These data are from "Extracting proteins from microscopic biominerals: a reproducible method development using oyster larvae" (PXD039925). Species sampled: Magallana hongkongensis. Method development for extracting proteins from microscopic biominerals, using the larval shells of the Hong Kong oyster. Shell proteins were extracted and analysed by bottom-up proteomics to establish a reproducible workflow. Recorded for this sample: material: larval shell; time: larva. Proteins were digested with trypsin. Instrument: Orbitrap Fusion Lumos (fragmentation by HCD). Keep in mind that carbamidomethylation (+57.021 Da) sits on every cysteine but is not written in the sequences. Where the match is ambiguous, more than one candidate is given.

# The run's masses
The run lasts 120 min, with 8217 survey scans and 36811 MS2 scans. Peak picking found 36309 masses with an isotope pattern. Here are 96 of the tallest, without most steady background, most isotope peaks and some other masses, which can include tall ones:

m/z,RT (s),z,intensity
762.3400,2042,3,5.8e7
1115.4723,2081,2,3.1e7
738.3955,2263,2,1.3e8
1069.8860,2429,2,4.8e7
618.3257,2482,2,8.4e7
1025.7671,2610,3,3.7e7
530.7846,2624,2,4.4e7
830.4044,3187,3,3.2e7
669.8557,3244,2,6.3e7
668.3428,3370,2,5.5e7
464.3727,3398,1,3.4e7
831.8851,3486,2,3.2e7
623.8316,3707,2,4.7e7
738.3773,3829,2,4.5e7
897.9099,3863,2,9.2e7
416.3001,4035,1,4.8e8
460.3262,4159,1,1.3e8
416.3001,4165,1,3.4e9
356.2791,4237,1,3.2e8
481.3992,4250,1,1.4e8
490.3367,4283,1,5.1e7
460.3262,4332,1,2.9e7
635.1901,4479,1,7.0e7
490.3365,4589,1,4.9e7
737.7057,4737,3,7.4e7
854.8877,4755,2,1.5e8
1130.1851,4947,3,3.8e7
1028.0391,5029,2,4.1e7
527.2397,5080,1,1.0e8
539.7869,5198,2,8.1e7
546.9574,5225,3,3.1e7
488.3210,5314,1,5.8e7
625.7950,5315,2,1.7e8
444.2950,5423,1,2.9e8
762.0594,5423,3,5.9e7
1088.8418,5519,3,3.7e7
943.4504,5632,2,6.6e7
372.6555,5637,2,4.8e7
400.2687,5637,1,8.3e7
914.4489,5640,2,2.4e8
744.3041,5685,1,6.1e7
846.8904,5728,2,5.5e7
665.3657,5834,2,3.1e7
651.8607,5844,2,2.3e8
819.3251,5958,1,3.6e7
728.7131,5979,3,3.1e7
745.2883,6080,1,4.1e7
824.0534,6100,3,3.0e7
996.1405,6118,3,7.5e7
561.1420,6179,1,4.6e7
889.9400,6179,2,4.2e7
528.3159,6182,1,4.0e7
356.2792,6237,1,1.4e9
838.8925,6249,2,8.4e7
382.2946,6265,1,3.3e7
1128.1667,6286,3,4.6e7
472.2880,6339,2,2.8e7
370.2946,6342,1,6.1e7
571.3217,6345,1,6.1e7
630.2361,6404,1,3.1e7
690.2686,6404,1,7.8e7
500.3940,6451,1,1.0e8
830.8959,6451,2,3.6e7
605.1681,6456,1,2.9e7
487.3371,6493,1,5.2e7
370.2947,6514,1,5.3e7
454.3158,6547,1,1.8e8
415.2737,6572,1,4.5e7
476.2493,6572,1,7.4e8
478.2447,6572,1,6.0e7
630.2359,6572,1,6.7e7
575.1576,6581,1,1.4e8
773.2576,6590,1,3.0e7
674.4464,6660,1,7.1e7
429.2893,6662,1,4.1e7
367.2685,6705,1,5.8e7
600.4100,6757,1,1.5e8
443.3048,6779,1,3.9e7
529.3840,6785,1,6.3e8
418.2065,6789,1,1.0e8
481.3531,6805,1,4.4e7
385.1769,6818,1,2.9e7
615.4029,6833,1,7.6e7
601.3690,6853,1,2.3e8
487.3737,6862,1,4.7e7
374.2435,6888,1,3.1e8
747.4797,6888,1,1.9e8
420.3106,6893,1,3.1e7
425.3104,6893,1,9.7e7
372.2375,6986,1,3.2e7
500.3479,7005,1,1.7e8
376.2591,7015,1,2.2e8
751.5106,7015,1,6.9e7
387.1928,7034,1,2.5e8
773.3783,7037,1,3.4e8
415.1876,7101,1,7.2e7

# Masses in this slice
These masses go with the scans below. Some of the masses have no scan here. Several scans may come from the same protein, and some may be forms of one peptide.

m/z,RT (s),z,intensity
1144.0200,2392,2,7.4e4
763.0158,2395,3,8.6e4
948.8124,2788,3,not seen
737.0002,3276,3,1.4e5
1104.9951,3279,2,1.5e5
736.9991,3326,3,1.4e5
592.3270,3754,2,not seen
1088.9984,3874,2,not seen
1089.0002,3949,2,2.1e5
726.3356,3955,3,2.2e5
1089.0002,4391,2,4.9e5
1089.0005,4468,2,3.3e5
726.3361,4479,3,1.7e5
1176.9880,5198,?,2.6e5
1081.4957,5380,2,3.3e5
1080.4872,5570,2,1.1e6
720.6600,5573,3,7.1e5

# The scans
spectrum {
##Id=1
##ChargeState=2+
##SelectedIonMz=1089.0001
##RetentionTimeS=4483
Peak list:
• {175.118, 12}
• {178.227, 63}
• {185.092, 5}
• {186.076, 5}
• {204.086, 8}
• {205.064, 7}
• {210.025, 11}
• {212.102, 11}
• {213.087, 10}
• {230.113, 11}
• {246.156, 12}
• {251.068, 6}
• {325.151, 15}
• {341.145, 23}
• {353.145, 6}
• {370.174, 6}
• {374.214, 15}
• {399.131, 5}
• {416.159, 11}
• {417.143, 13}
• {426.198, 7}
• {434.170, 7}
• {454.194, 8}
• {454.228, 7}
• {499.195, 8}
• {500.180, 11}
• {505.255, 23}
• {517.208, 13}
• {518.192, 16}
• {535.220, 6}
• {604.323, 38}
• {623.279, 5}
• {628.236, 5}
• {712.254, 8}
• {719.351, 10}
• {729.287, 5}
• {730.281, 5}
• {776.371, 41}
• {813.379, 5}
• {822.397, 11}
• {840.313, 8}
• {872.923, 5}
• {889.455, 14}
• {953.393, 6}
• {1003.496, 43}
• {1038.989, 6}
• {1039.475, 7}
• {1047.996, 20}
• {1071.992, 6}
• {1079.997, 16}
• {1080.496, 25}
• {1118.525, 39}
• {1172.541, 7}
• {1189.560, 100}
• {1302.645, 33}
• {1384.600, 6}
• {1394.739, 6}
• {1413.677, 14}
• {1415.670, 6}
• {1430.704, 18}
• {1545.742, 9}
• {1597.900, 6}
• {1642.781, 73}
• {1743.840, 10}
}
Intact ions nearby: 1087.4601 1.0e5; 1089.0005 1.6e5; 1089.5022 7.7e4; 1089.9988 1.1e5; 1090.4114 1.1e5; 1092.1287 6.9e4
Interpretation: QTGM(+15.99)TPDQIADNLGDVMQAR
ID confidence: 99%
Assigned peaks: 1189.560 [y11], 1642.781 [y15], 1003.496 [y9], 776.371 [y7], 1118.525 [y10], 604.323 [y5], 1302.645 [y12], 1080.496 [p-NH3 2+], 341.145 [internal PDQ], 505.255 [y4], 1430.704 [y13], 518.192 [b5-NH3], 1079.997 [p-H2O 2+], 374.214 [y3], 889.455 [y8], 1413.677 [y13-NH3], 417.143 [b4-NH3], 517.208 [b5-H2O], 175.118 [y1], 246.156 [y2], 416.159 [b4-H2O], 230.113 [b2], 212.102 [b2-H2O], 213.087 [b2-NH3], 1743.840 [y16], 719.351 [y6], 1545.742 [y14], 434.170 [b4], 205.064 [internal GM(+15.99)], 1172.541 [y11-NH3], 454.228 [internal PDQI], 535.220 [b5], 1384.600 [b13-NH3], 370.174 [b4-CH4SO], 813.379 [y15-NH3 2+], 729.287 [b7-H2O]

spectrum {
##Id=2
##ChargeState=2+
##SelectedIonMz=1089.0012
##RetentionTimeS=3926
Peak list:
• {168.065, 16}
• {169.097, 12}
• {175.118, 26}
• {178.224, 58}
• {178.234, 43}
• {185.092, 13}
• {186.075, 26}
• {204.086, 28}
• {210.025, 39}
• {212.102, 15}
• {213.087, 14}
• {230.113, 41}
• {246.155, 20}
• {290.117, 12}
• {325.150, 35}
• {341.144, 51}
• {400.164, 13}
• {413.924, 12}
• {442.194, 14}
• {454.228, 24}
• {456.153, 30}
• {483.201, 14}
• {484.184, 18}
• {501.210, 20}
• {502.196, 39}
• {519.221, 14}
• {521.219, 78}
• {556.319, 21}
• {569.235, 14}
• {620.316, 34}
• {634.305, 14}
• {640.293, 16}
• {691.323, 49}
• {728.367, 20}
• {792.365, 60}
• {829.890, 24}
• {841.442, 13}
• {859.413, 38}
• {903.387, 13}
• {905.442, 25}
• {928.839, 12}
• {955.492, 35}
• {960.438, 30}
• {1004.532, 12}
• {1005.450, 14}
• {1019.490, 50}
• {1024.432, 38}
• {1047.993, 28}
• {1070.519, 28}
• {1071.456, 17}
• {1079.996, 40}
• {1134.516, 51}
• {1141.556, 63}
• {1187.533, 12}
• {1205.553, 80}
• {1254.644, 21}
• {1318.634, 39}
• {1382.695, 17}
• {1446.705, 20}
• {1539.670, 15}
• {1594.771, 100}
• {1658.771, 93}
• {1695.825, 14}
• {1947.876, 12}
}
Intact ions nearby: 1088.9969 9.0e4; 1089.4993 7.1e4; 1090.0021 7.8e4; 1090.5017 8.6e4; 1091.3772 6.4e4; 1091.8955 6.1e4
The same precursor as scan 1, but 9 min earlier. A modification may sit on another residue here, which would move the fragments between the two sites. The peaks in common include that scan's b2, y1 and y2.
Interpretation: QTGMTPDQIADNLGDVM(+15.99)QAR
ID confidence: 99%
Assigned peaks: 1594.771 [y15-CH4SO], 1658.771 [y15], 1205.553 [y11], 1141.556 [y11-CH4SO], 792.365 [y7], 341.144 [internal PDQ], 1134.516 [y10], 1019.490 [y9], 230.113 [b2], 1079.996 [p-H2O 2+], 502.196 [b5-NH3], 1318.634 [y12], 955.492 [y9-CH4SO], 620.316 [y5], 1070.519 [y10-CH4SO], 175.118 [y1], 905.442 [y8], 829.890 [y15 2+], 454.228 [internal PDQI], 556.319 [y5-CH4SO], 1254.644 [y12-CH4SO], 501.210 [b5-H2O], 728.367 [y7-CH4SO], 246.155 [y2], 1446.705 [y13], 1382.695 [y13-CH4SO], 640.293 [internal PDQIAD], 212.102 [b2-H2O], 1539.670 [b15-H2O], 1695.825 [y16-CH4SO], 442.194 [internal TPDQ], 519.221 [b5], 213.087 [b2-NH3], 400.164 [b4-H2O], 290.117 [internal TGM], 1947.876 [y18], 1187.533 [y11-H2O]

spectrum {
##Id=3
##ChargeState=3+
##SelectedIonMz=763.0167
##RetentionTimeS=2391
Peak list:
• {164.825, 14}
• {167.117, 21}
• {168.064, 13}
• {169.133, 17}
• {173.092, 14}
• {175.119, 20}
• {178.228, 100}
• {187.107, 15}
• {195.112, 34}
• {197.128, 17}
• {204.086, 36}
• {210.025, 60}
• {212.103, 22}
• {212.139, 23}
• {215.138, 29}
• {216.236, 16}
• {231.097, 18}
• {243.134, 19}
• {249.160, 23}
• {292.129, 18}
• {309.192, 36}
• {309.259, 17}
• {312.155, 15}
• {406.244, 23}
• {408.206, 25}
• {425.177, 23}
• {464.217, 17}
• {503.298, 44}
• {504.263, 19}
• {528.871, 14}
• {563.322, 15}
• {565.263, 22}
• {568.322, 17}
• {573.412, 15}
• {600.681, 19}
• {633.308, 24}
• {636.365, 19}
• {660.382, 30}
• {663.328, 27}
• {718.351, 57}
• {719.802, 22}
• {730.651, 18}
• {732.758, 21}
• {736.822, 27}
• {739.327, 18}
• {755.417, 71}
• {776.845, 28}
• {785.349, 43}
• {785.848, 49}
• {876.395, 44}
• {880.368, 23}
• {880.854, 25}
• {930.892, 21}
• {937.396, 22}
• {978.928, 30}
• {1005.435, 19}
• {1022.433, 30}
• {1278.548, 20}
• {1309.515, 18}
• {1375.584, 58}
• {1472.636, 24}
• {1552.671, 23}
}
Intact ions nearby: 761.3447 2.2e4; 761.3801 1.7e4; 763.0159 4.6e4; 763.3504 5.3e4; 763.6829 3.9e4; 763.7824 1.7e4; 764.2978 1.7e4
Interpretation: LYQGAGGAPPPSGEEGADEKDEL
ID confidence: 90%
Assigned peaks: 1375.584 [y13], 718.351 [b8], 785.848 [y15 2+ iso1], 876.395 [y8], 785.349 [y15 2+], 736.822 [y14 2+], 633.308 [y5], 1472.636 [y14], 249.160 [a2], 1552.671 [y15-NH3], 565.263 [internal PPPSGE], 504.263 [y4], 243.134 [y2-H2O], 1005.435 [y9]

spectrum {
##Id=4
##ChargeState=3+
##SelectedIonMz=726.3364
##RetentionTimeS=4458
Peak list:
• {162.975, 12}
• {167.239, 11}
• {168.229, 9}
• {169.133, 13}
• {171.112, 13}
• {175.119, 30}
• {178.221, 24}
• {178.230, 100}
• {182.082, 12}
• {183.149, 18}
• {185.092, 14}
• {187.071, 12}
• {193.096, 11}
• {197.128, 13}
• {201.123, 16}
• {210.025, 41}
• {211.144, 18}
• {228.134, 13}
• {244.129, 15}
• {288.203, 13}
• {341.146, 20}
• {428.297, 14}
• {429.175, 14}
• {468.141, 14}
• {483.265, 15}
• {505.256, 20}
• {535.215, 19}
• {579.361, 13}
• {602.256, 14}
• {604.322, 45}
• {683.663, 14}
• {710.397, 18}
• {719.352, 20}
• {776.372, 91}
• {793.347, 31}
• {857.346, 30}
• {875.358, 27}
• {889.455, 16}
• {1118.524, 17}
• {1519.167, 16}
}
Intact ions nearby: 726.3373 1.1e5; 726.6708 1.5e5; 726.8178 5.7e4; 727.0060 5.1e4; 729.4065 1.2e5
The same neutral mass as scan 1, in a different charge state and at about the same time. The peaks in common include that scan's b5, y1, y4, y5, y6, y7, y8 and y10.
Interpretation: QTGM(+15.99)TPDQIADNLGDVMQAR
ID confidence: 90%
Assigned peaks: 776.372 [y7], 604.322 [y5], 857.346 [b8-H2O], 175.119 [y1], 875.358 [b8], 719.352 [y6], 341.146 [internal PDQ], 505.256 [y4], 535.215 [b5], 1118.524 [y10], 889.455 [y8]

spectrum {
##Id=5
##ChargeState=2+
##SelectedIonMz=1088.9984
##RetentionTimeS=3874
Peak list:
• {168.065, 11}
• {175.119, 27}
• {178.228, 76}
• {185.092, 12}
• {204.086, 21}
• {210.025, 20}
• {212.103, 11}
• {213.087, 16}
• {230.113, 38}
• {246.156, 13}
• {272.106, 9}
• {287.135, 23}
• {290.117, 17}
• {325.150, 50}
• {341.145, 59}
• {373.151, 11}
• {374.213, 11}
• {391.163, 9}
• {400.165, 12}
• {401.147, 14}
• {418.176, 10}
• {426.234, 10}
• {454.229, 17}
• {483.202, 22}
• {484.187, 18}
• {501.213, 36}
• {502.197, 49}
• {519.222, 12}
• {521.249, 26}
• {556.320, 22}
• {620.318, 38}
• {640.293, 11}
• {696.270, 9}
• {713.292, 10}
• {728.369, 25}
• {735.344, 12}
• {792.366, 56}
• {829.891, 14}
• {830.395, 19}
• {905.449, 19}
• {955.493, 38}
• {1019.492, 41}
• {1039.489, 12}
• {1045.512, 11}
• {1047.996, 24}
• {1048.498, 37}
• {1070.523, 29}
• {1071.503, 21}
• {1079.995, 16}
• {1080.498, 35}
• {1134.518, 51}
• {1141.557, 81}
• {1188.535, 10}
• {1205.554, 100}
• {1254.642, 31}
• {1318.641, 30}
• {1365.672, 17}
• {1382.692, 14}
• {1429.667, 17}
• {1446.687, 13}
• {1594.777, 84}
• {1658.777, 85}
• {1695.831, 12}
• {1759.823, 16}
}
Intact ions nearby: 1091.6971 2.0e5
Same precursor as scan 1, but 10 min earlier. A modification may sit on another residue here, which would move the fragments between the two sites. The peaks in common include that scan's b2, y1, y2 and y3.
Interpretation: QTGMTPDQIADNLGDVM(+15.99)QAR
ID confidence: 99%
Assigned peaks: 1205.554 [y11], 1658.777 [y15], 1594.777 [y15-CH4SO], 1141.557 [y11-CH4SO], 341.145 [internal PDQ], 792.366 [y7], 1134.518 [y10], 502.197 [b5-NH3], 1019.492 [y9], 620.318 [y5], 230.113 [b2], 955.493 [y9-CH4SO], 501.213 [b5-H2O], 1080.498 [p-H2O 2+ iso1], 1254.642 [y12-CH4SO], 1318.641 [y12], 1070.523 [y10-CH4SO], 175.119 [y1], 521.249 [y4], 728.369 [y7-CH4SO], 287.135 [b3], 556.320 [y5-CH4SO], 905.449 [y8], 830.395 [y15 2+ iso1], 454.229 [internal PDQI], 290.117 [internal TGM], 1429.667 [y13-NH3], 1759.823 [y16], 213.087 [b2-NH3], 1079.995 [p-H2O 2+], 829.891 [y15 2+], 401.147 [b4-NH3], 1382.692 [y13-CH4SO], 1446.687 [y13], 246.156 [y2], 519.222 [b5], 735.344 [y6], 1695.831 [y16-CH4SO], 400.165 [b4-H2O], 374.213 [y3], 640.293 [internal PDQIAD], 212.103 [b2-H2O], 1188.535 [y11-NH3], 418.176 [b4], 713.292 [b7-H2O], 272.106 [internal TGM-H2O], 391.163 [internal TGMT]

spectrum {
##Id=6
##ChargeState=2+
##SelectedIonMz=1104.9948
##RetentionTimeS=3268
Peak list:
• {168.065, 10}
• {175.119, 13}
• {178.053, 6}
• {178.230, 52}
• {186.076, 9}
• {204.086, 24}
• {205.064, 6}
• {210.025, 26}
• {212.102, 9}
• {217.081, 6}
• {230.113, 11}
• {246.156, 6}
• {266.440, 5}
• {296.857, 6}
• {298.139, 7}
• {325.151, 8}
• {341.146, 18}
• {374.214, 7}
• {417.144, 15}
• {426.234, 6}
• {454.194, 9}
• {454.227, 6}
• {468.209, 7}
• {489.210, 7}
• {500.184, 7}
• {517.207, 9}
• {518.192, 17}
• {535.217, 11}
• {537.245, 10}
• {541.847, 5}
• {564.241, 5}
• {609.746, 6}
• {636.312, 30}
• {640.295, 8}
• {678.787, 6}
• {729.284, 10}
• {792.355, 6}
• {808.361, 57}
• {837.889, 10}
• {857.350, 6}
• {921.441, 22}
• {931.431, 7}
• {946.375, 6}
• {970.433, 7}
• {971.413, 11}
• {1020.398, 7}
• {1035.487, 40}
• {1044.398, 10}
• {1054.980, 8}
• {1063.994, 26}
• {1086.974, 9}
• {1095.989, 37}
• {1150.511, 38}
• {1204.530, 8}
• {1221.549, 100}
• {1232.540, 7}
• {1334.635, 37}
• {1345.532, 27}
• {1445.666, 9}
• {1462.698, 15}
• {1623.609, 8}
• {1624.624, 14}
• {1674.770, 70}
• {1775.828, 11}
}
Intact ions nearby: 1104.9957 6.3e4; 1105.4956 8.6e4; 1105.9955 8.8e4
Against scan 2, the neutral mass is about 31.99 Da heavier. The peaks in common include scan 2's b2, y1 and y2.
Interpretation: QTGM(+15.99)TPDQIADNLGDVM(+31.99)QAR
ID confidence: 90%
Assigned peaks: 1221.549 [y11], 1674.770 [y15], 808.361 [y7], 1035.487 [y9], 1150.511 [y10], 1095.989 [p-H2O 2+], 1334.635 [y12], 636.312 [y5], 921.441 [y8], 341.146 [internal PDQ], 518.192 [b5-NH3], 1462.698 [y13], 417.144 [b4-NH3], 175.119 [y1], 230.113 [b2], 535.217 [b5], 1775.828 [y16], 971.413 [b9-NH3], 729.284 [b7-H2O], 837.889 [y15 2+], 537.245 [y4], 517.207 [b5-H2O], 212.102 [b2-H2O], 1445.666 [y13-NH3], 1204.530 [y11-NH3], 640.295 [internal PDQIAD], 970.433 [b9-H2O], 374.214 [y3], 454.227 [internal PDQI], 205.064 [internal GM(+15.99)], 857.350 [b8-H2O], 246.156 [y2]

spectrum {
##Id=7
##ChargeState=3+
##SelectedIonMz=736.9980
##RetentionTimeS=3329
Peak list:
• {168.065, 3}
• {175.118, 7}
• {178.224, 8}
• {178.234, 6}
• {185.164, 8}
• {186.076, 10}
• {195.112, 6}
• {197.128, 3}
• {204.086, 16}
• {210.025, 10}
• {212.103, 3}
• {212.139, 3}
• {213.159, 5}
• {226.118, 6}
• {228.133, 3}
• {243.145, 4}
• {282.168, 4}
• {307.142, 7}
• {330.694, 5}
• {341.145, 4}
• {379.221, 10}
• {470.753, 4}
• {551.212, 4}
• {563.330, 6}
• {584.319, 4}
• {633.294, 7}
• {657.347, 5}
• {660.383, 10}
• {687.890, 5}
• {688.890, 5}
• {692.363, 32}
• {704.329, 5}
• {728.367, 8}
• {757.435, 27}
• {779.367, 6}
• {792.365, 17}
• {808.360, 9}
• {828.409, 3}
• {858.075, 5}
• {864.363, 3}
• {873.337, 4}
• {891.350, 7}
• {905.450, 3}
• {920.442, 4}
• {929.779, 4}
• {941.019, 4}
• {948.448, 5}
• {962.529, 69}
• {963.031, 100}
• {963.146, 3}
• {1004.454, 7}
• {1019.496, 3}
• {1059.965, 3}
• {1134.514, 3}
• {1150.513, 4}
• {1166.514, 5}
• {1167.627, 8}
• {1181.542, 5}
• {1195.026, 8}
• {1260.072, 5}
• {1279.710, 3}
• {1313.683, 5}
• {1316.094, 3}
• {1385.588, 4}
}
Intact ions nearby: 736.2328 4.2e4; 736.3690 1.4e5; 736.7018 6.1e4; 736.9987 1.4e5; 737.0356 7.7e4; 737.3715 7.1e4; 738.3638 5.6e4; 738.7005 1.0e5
Interpretation: QTGM(+31.99)TPDQIADNLGDVM(+15.99)QAR
ID confidence: 40%
Assigned peaks: 792.365 [y7], 728.367 [y7-CH4SO], 891.350 [b8], 175.118 [y1], 873.337 [b8-H2O], 551.212 [b5], 905.450 [y8], 212.103 [b2-H2O], 1019.496 [y9], 1134.514 [y10]

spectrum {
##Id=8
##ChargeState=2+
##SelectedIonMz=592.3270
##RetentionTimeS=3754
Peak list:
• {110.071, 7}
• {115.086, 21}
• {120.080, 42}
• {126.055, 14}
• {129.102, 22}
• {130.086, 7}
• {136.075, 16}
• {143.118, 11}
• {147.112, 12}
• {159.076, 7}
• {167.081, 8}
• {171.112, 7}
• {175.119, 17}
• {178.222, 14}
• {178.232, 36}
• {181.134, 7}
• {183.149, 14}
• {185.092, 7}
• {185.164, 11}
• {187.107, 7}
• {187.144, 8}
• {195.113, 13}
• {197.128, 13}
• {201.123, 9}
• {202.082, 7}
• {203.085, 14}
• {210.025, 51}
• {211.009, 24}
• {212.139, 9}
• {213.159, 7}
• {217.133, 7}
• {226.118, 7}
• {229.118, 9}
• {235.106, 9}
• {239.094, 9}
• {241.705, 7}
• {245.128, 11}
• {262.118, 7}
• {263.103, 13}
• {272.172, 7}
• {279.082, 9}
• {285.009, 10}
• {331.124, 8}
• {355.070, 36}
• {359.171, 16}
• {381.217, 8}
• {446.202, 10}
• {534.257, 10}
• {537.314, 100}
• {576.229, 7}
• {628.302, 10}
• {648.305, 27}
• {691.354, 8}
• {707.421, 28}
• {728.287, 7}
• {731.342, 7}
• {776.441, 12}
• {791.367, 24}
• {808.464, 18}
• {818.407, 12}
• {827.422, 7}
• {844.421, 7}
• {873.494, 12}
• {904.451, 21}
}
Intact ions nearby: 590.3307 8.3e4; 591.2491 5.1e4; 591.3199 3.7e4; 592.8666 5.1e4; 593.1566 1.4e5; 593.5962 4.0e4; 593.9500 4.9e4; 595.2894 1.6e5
Interpretation: FDLTGIPPAPR
ID confidence: 99%
Assigned peaks: 537.314 [y5], 120.080 [immonium F], 707.421 [y7], 808.464 [y8], 175.119 [y1], 263.103 [b2], 534.257 [b5], 235.106 [a2], 272.172 [y2]

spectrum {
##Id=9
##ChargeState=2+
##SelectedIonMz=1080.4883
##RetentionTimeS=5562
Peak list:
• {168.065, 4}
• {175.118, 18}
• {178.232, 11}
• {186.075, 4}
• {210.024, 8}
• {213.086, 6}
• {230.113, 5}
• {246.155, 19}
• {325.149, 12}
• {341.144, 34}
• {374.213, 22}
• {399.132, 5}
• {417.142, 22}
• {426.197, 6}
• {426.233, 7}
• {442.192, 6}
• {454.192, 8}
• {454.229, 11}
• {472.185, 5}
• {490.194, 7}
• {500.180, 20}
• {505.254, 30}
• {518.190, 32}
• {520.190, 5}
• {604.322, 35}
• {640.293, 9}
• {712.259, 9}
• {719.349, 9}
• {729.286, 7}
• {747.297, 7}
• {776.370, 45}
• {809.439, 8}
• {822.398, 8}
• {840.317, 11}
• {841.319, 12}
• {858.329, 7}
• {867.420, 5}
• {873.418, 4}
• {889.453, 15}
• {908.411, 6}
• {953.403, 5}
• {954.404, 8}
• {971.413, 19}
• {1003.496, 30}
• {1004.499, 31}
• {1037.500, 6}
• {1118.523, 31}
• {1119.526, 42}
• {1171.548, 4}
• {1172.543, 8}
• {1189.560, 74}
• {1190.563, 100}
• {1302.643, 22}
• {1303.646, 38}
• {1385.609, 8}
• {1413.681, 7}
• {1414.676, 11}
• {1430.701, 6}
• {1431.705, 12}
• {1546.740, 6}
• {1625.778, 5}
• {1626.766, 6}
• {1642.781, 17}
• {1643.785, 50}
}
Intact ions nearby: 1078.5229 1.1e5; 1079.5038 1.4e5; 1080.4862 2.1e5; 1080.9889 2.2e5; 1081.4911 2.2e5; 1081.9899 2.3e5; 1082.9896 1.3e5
Compared with scan 5, the neutral mass is about 17.02 Da lighter. Shared peaks include scan 5's y1, y2 and y3. Moved by the same mass: that scan's b2 to 213.086.
Interpretation: (-17.03)-QTGM(+15.99)TPDQIADNLGDVMQAR
ID confidence: 99%
Assigned peaks: 1190.563 [y11 iso1], 1189.560 [y11], 776.370 [y7], 1119.526 [y10 iso1], 604.322 [y5], 341.144 [internal PDQ], 518.190 [b5], 1118.523 [y10], 1004.499 [y9 iso1], 1003.496 [y9], 505.254 [y4], 1302.643 [y12], 374.213 [y3], 417.142 [b4], 500.180 [b5-H2O], 246.155 [y2], 971.413 [b9], 175.118 [y1], 1642.781 [y15], 889.453 [y8], 841.319 [b8-H2O iso1], 840.317 [b8-H2O], 454.229 [internal PDQI], 1414.676 [y13-NH3 iso1], 640.293 [internal PDQIAD], 719.349 [y6], 712.259 [b7-H2O], 454.192 [b5-CH4SO], 1172.543 [y11-NH3], 490.194 [a5], 1413.681 [y13-NH3], 858.329 [b8], 442.192 [internal TPDQ], 1430.701 [y13], 213.086 [b2], 953.403 [b9-H2O], 399.132 [b4-H2O], 1171.548 [y11-H2O]

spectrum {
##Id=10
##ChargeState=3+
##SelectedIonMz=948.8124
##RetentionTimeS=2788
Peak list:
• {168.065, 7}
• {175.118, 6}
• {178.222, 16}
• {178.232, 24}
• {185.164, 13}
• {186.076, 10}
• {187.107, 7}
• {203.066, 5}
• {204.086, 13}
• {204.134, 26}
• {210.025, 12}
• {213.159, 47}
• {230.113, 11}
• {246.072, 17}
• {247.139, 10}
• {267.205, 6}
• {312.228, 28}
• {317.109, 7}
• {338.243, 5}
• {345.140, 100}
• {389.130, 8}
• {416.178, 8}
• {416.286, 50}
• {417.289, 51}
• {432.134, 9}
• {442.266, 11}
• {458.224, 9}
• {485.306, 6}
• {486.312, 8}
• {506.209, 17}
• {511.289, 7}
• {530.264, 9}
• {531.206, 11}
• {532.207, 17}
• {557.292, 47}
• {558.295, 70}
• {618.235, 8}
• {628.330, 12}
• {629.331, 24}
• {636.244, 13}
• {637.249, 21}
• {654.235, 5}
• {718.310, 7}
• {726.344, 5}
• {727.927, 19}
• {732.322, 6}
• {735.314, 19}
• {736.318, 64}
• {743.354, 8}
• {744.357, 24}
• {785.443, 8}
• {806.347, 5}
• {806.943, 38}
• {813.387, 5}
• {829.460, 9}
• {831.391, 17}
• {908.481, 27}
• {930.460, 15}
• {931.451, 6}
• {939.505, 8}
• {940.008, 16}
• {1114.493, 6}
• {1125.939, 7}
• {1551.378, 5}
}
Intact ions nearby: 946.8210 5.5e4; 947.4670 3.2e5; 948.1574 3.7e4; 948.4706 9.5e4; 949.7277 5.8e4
Interpretation: none found

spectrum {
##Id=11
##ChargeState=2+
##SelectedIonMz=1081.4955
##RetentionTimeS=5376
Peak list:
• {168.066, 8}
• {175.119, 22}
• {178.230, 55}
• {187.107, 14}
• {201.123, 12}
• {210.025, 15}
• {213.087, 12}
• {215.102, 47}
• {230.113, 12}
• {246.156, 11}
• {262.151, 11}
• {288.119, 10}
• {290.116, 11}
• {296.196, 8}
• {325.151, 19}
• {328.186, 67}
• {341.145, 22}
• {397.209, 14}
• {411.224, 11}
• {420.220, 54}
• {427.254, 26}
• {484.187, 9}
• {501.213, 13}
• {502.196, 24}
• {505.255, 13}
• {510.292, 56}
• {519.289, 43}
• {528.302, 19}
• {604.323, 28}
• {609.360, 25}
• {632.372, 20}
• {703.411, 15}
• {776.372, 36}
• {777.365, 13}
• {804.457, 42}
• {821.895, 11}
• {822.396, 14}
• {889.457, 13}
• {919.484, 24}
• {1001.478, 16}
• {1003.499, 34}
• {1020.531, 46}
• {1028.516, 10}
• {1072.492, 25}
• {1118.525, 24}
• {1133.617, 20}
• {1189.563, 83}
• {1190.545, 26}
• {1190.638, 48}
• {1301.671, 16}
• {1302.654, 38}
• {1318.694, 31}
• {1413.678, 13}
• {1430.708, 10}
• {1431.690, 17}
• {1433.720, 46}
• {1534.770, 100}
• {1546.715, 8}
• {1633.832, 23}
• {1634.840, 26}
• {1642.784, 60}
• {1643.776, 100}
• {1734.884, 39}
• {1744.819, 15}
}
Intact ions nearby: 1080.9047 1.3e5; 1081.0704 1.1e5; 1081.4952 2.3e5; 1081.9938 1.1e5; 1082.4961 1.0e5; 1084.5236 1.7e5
Against scan 5, this peptide measures about 15.01 Da lighter. Shared peaks include that scan's b2, y1 and y2. Moved by the same mass, divided by the ion's charge: that scan's y13 to 1431.690, y15 to 1643.776, y15 2+ to 822.396, y16 to 1744.819.
Interpretation: QTGMTPDQ(+0.98)IADNLGDVMQAR
ID confidence: 98%
Assigned peaks: 1643.776 [y15], 1189.563 [y11], 1302.654 [y12], 776.372 [y7], 1003.499 [y9], 604.323 [y5], 1072.492 [p-H2O 2+], 502.196 [b5-NH3], 1118.525 [y10], 175.119 [y1], 1431.690 [y13], 1744.819 [y16], 822.396 [y15 2+], 501.213 [b5-H2O], 889.457 [y8], 505.255 [y4], 1413.678 [y13-H2O], 230.113 [b2], 213.087 [b2-NH3], 246.156 [y2], 290.116 [internal TGM], 1546.715 [y14]

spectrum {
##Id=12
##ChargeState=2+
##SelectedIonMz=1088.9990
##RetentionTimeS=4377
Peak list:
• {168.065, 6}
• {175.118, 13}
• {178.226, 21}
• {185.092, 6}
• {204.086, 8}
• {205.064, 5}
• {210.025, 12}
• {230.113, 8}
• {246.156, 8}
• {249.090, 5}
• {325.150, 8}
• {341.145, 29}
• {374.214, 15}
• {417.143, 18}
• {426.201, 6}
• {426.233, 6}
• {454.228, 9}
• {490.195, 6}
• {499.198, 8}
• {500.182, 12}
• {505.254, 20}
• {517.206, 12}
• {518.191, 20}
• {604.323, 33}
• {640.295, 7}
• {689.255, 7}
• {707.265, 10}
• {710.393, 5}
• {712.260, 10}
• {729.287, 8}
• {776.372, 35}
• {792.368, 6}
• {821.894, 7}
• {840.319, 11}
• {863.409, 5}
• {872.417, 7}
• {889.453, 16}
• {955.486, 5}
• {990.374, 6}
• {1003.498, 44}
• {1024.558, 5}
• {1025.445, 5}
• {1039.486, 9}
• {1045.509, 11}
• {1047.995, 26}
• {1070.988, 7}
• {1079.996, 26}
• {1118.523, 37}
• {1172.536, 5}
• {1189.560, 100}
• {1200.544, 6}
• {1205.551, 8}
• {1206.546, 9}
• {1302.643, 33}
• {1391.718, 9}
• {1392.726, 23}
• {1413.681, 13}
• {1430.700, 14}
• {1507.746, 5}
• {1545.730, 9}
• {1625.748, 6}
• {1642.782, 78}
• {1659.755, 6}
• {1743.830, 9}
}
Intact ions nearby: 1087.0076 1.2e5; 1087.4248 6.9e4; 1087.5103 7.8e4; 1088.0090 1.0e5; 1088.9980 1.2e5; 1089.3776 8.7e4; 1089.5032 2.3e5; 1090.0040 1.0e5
Same precursor as scan 5, but 8 min later. A modification may sit on another residue here, which would move the fragments between the two sites. Recurring here: scan 5's b2, y1, y2 and y3.
Interpretation: QTGM(+15.99)TPDQIADNLGDVMQAR
ID confidence: 99%
Assigned peaks: 1189.560 [y11], 1642.782 [y15], 1003.498 [y9], 1118.523 [y10], 776.372 [y7], 1302.643 [y12], 604.323 [y5], 341.145 [internal PDQ], 1079.996 [p-H2O 2+], 518.191 [b5-NH3], 505.254 [y4], 417.143 [b4-NH3], 889.453 [y8], 374.214 [y3], 1430.700 [y13], 1413.681 [y13-NH3], 175.118 [y1], 517.206 [b5-H2O], 454.228 [internal PDQI], 1743.830 [y16], 1545.730 [y14], 729.287 [b7-H2O], 246.156 [y2], 230.113 [b2], 821.894 [y15 2+], 640.295 [internal PDQIAD], 872.417 [y16 2+], 1625.748 [y15-NH3], 863.409 [y16-H2O 2+], 205.064 [internal GM(+15.99)], 249.090 [internal M(+15.99)T], 1172.536 [y11-NH3]

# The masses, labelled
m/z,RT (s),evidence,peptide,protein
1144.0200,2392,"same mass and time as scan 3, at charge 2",LYQGAGGAPPPSGEEGADEKDEL,GRP78
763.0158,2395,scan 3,LYQGAGGAPPPSGEEGADEKDEL,GRP78
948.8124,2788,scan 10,not assigned,-
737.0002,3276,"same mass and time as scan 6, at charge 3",QTGM(+15.99)TPDQIADNLGDVM(+31.99)QAR,Uncharacterized protein (A0A8W8NVJ3)
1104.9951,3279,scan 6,QTGM(+15.99)TPDQIADNLGDVM(+31.99)QAR,Uncharacterized protein (A0A8W8NVJ3)
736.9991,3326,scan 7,QTGM(+31.99)TPDQIADNLGDVM(+15.99)QAR (only a guess),"Uncharacterized protein (A0A8W8NVJ3), if the peptide is right"
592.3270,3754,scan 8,FDLTGIPPAPR,GRP78
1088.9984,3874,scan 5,QTGMTPDQIADNLGDVM(+15.99)QAR,Uncharacterized protein (A0A8W8NVJ3)
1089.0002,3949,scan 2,QTGMTPDQIADNLGDVM(+15.99)QAR,Uncharacterized protein (A0A8W8NVJ3)
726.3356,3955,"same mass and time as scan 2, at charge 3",QTGMTPDQIADNLGDVM(+15.99)QAR,Uncharacterized protein (A0A8W8NVJ3)
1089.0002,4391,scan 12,QTGM(+15.99)TPDQIADNLGDVMQAR,Uncharacterized protein (A0A8W8NVJ3)
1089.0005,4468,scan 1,QTGM(+15.99)TPDQIADNLGDVMQAR,Uncharacterized protein (A0A8W8NVJ3)
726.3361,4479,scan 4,QTGM(+15.99)TPDQIADNLGDVMQAR,Uncharacterized protein (A0A8W8NVJ3)
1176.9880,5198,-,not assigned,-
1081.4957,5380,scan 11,QTGMTPDQ(+0.98)IADNLGDVMQAR,Uncharacterized protein (A0A8W8NVJ3)
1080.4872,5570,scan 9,(-17.03)-QTGM(+15.99)TPDQIADNLGDVMQAR,Uncharacterized protein (A0A8W8NVJ3)
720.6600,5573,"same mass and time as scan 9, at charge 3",(-17.03)-QTGM(+15.99)TPDQIADNLGDVMQAR,Uncharacterized protein (A0A8W8NVJ3)

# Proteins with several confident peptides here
- Scans 3 and 8: 2 peptides of Endoplasmic reticulum chaperone BIP (GRP78, Q75W49, Magallana gigas). These scans cover residues 487-497 and 639-661 of its 661 residues.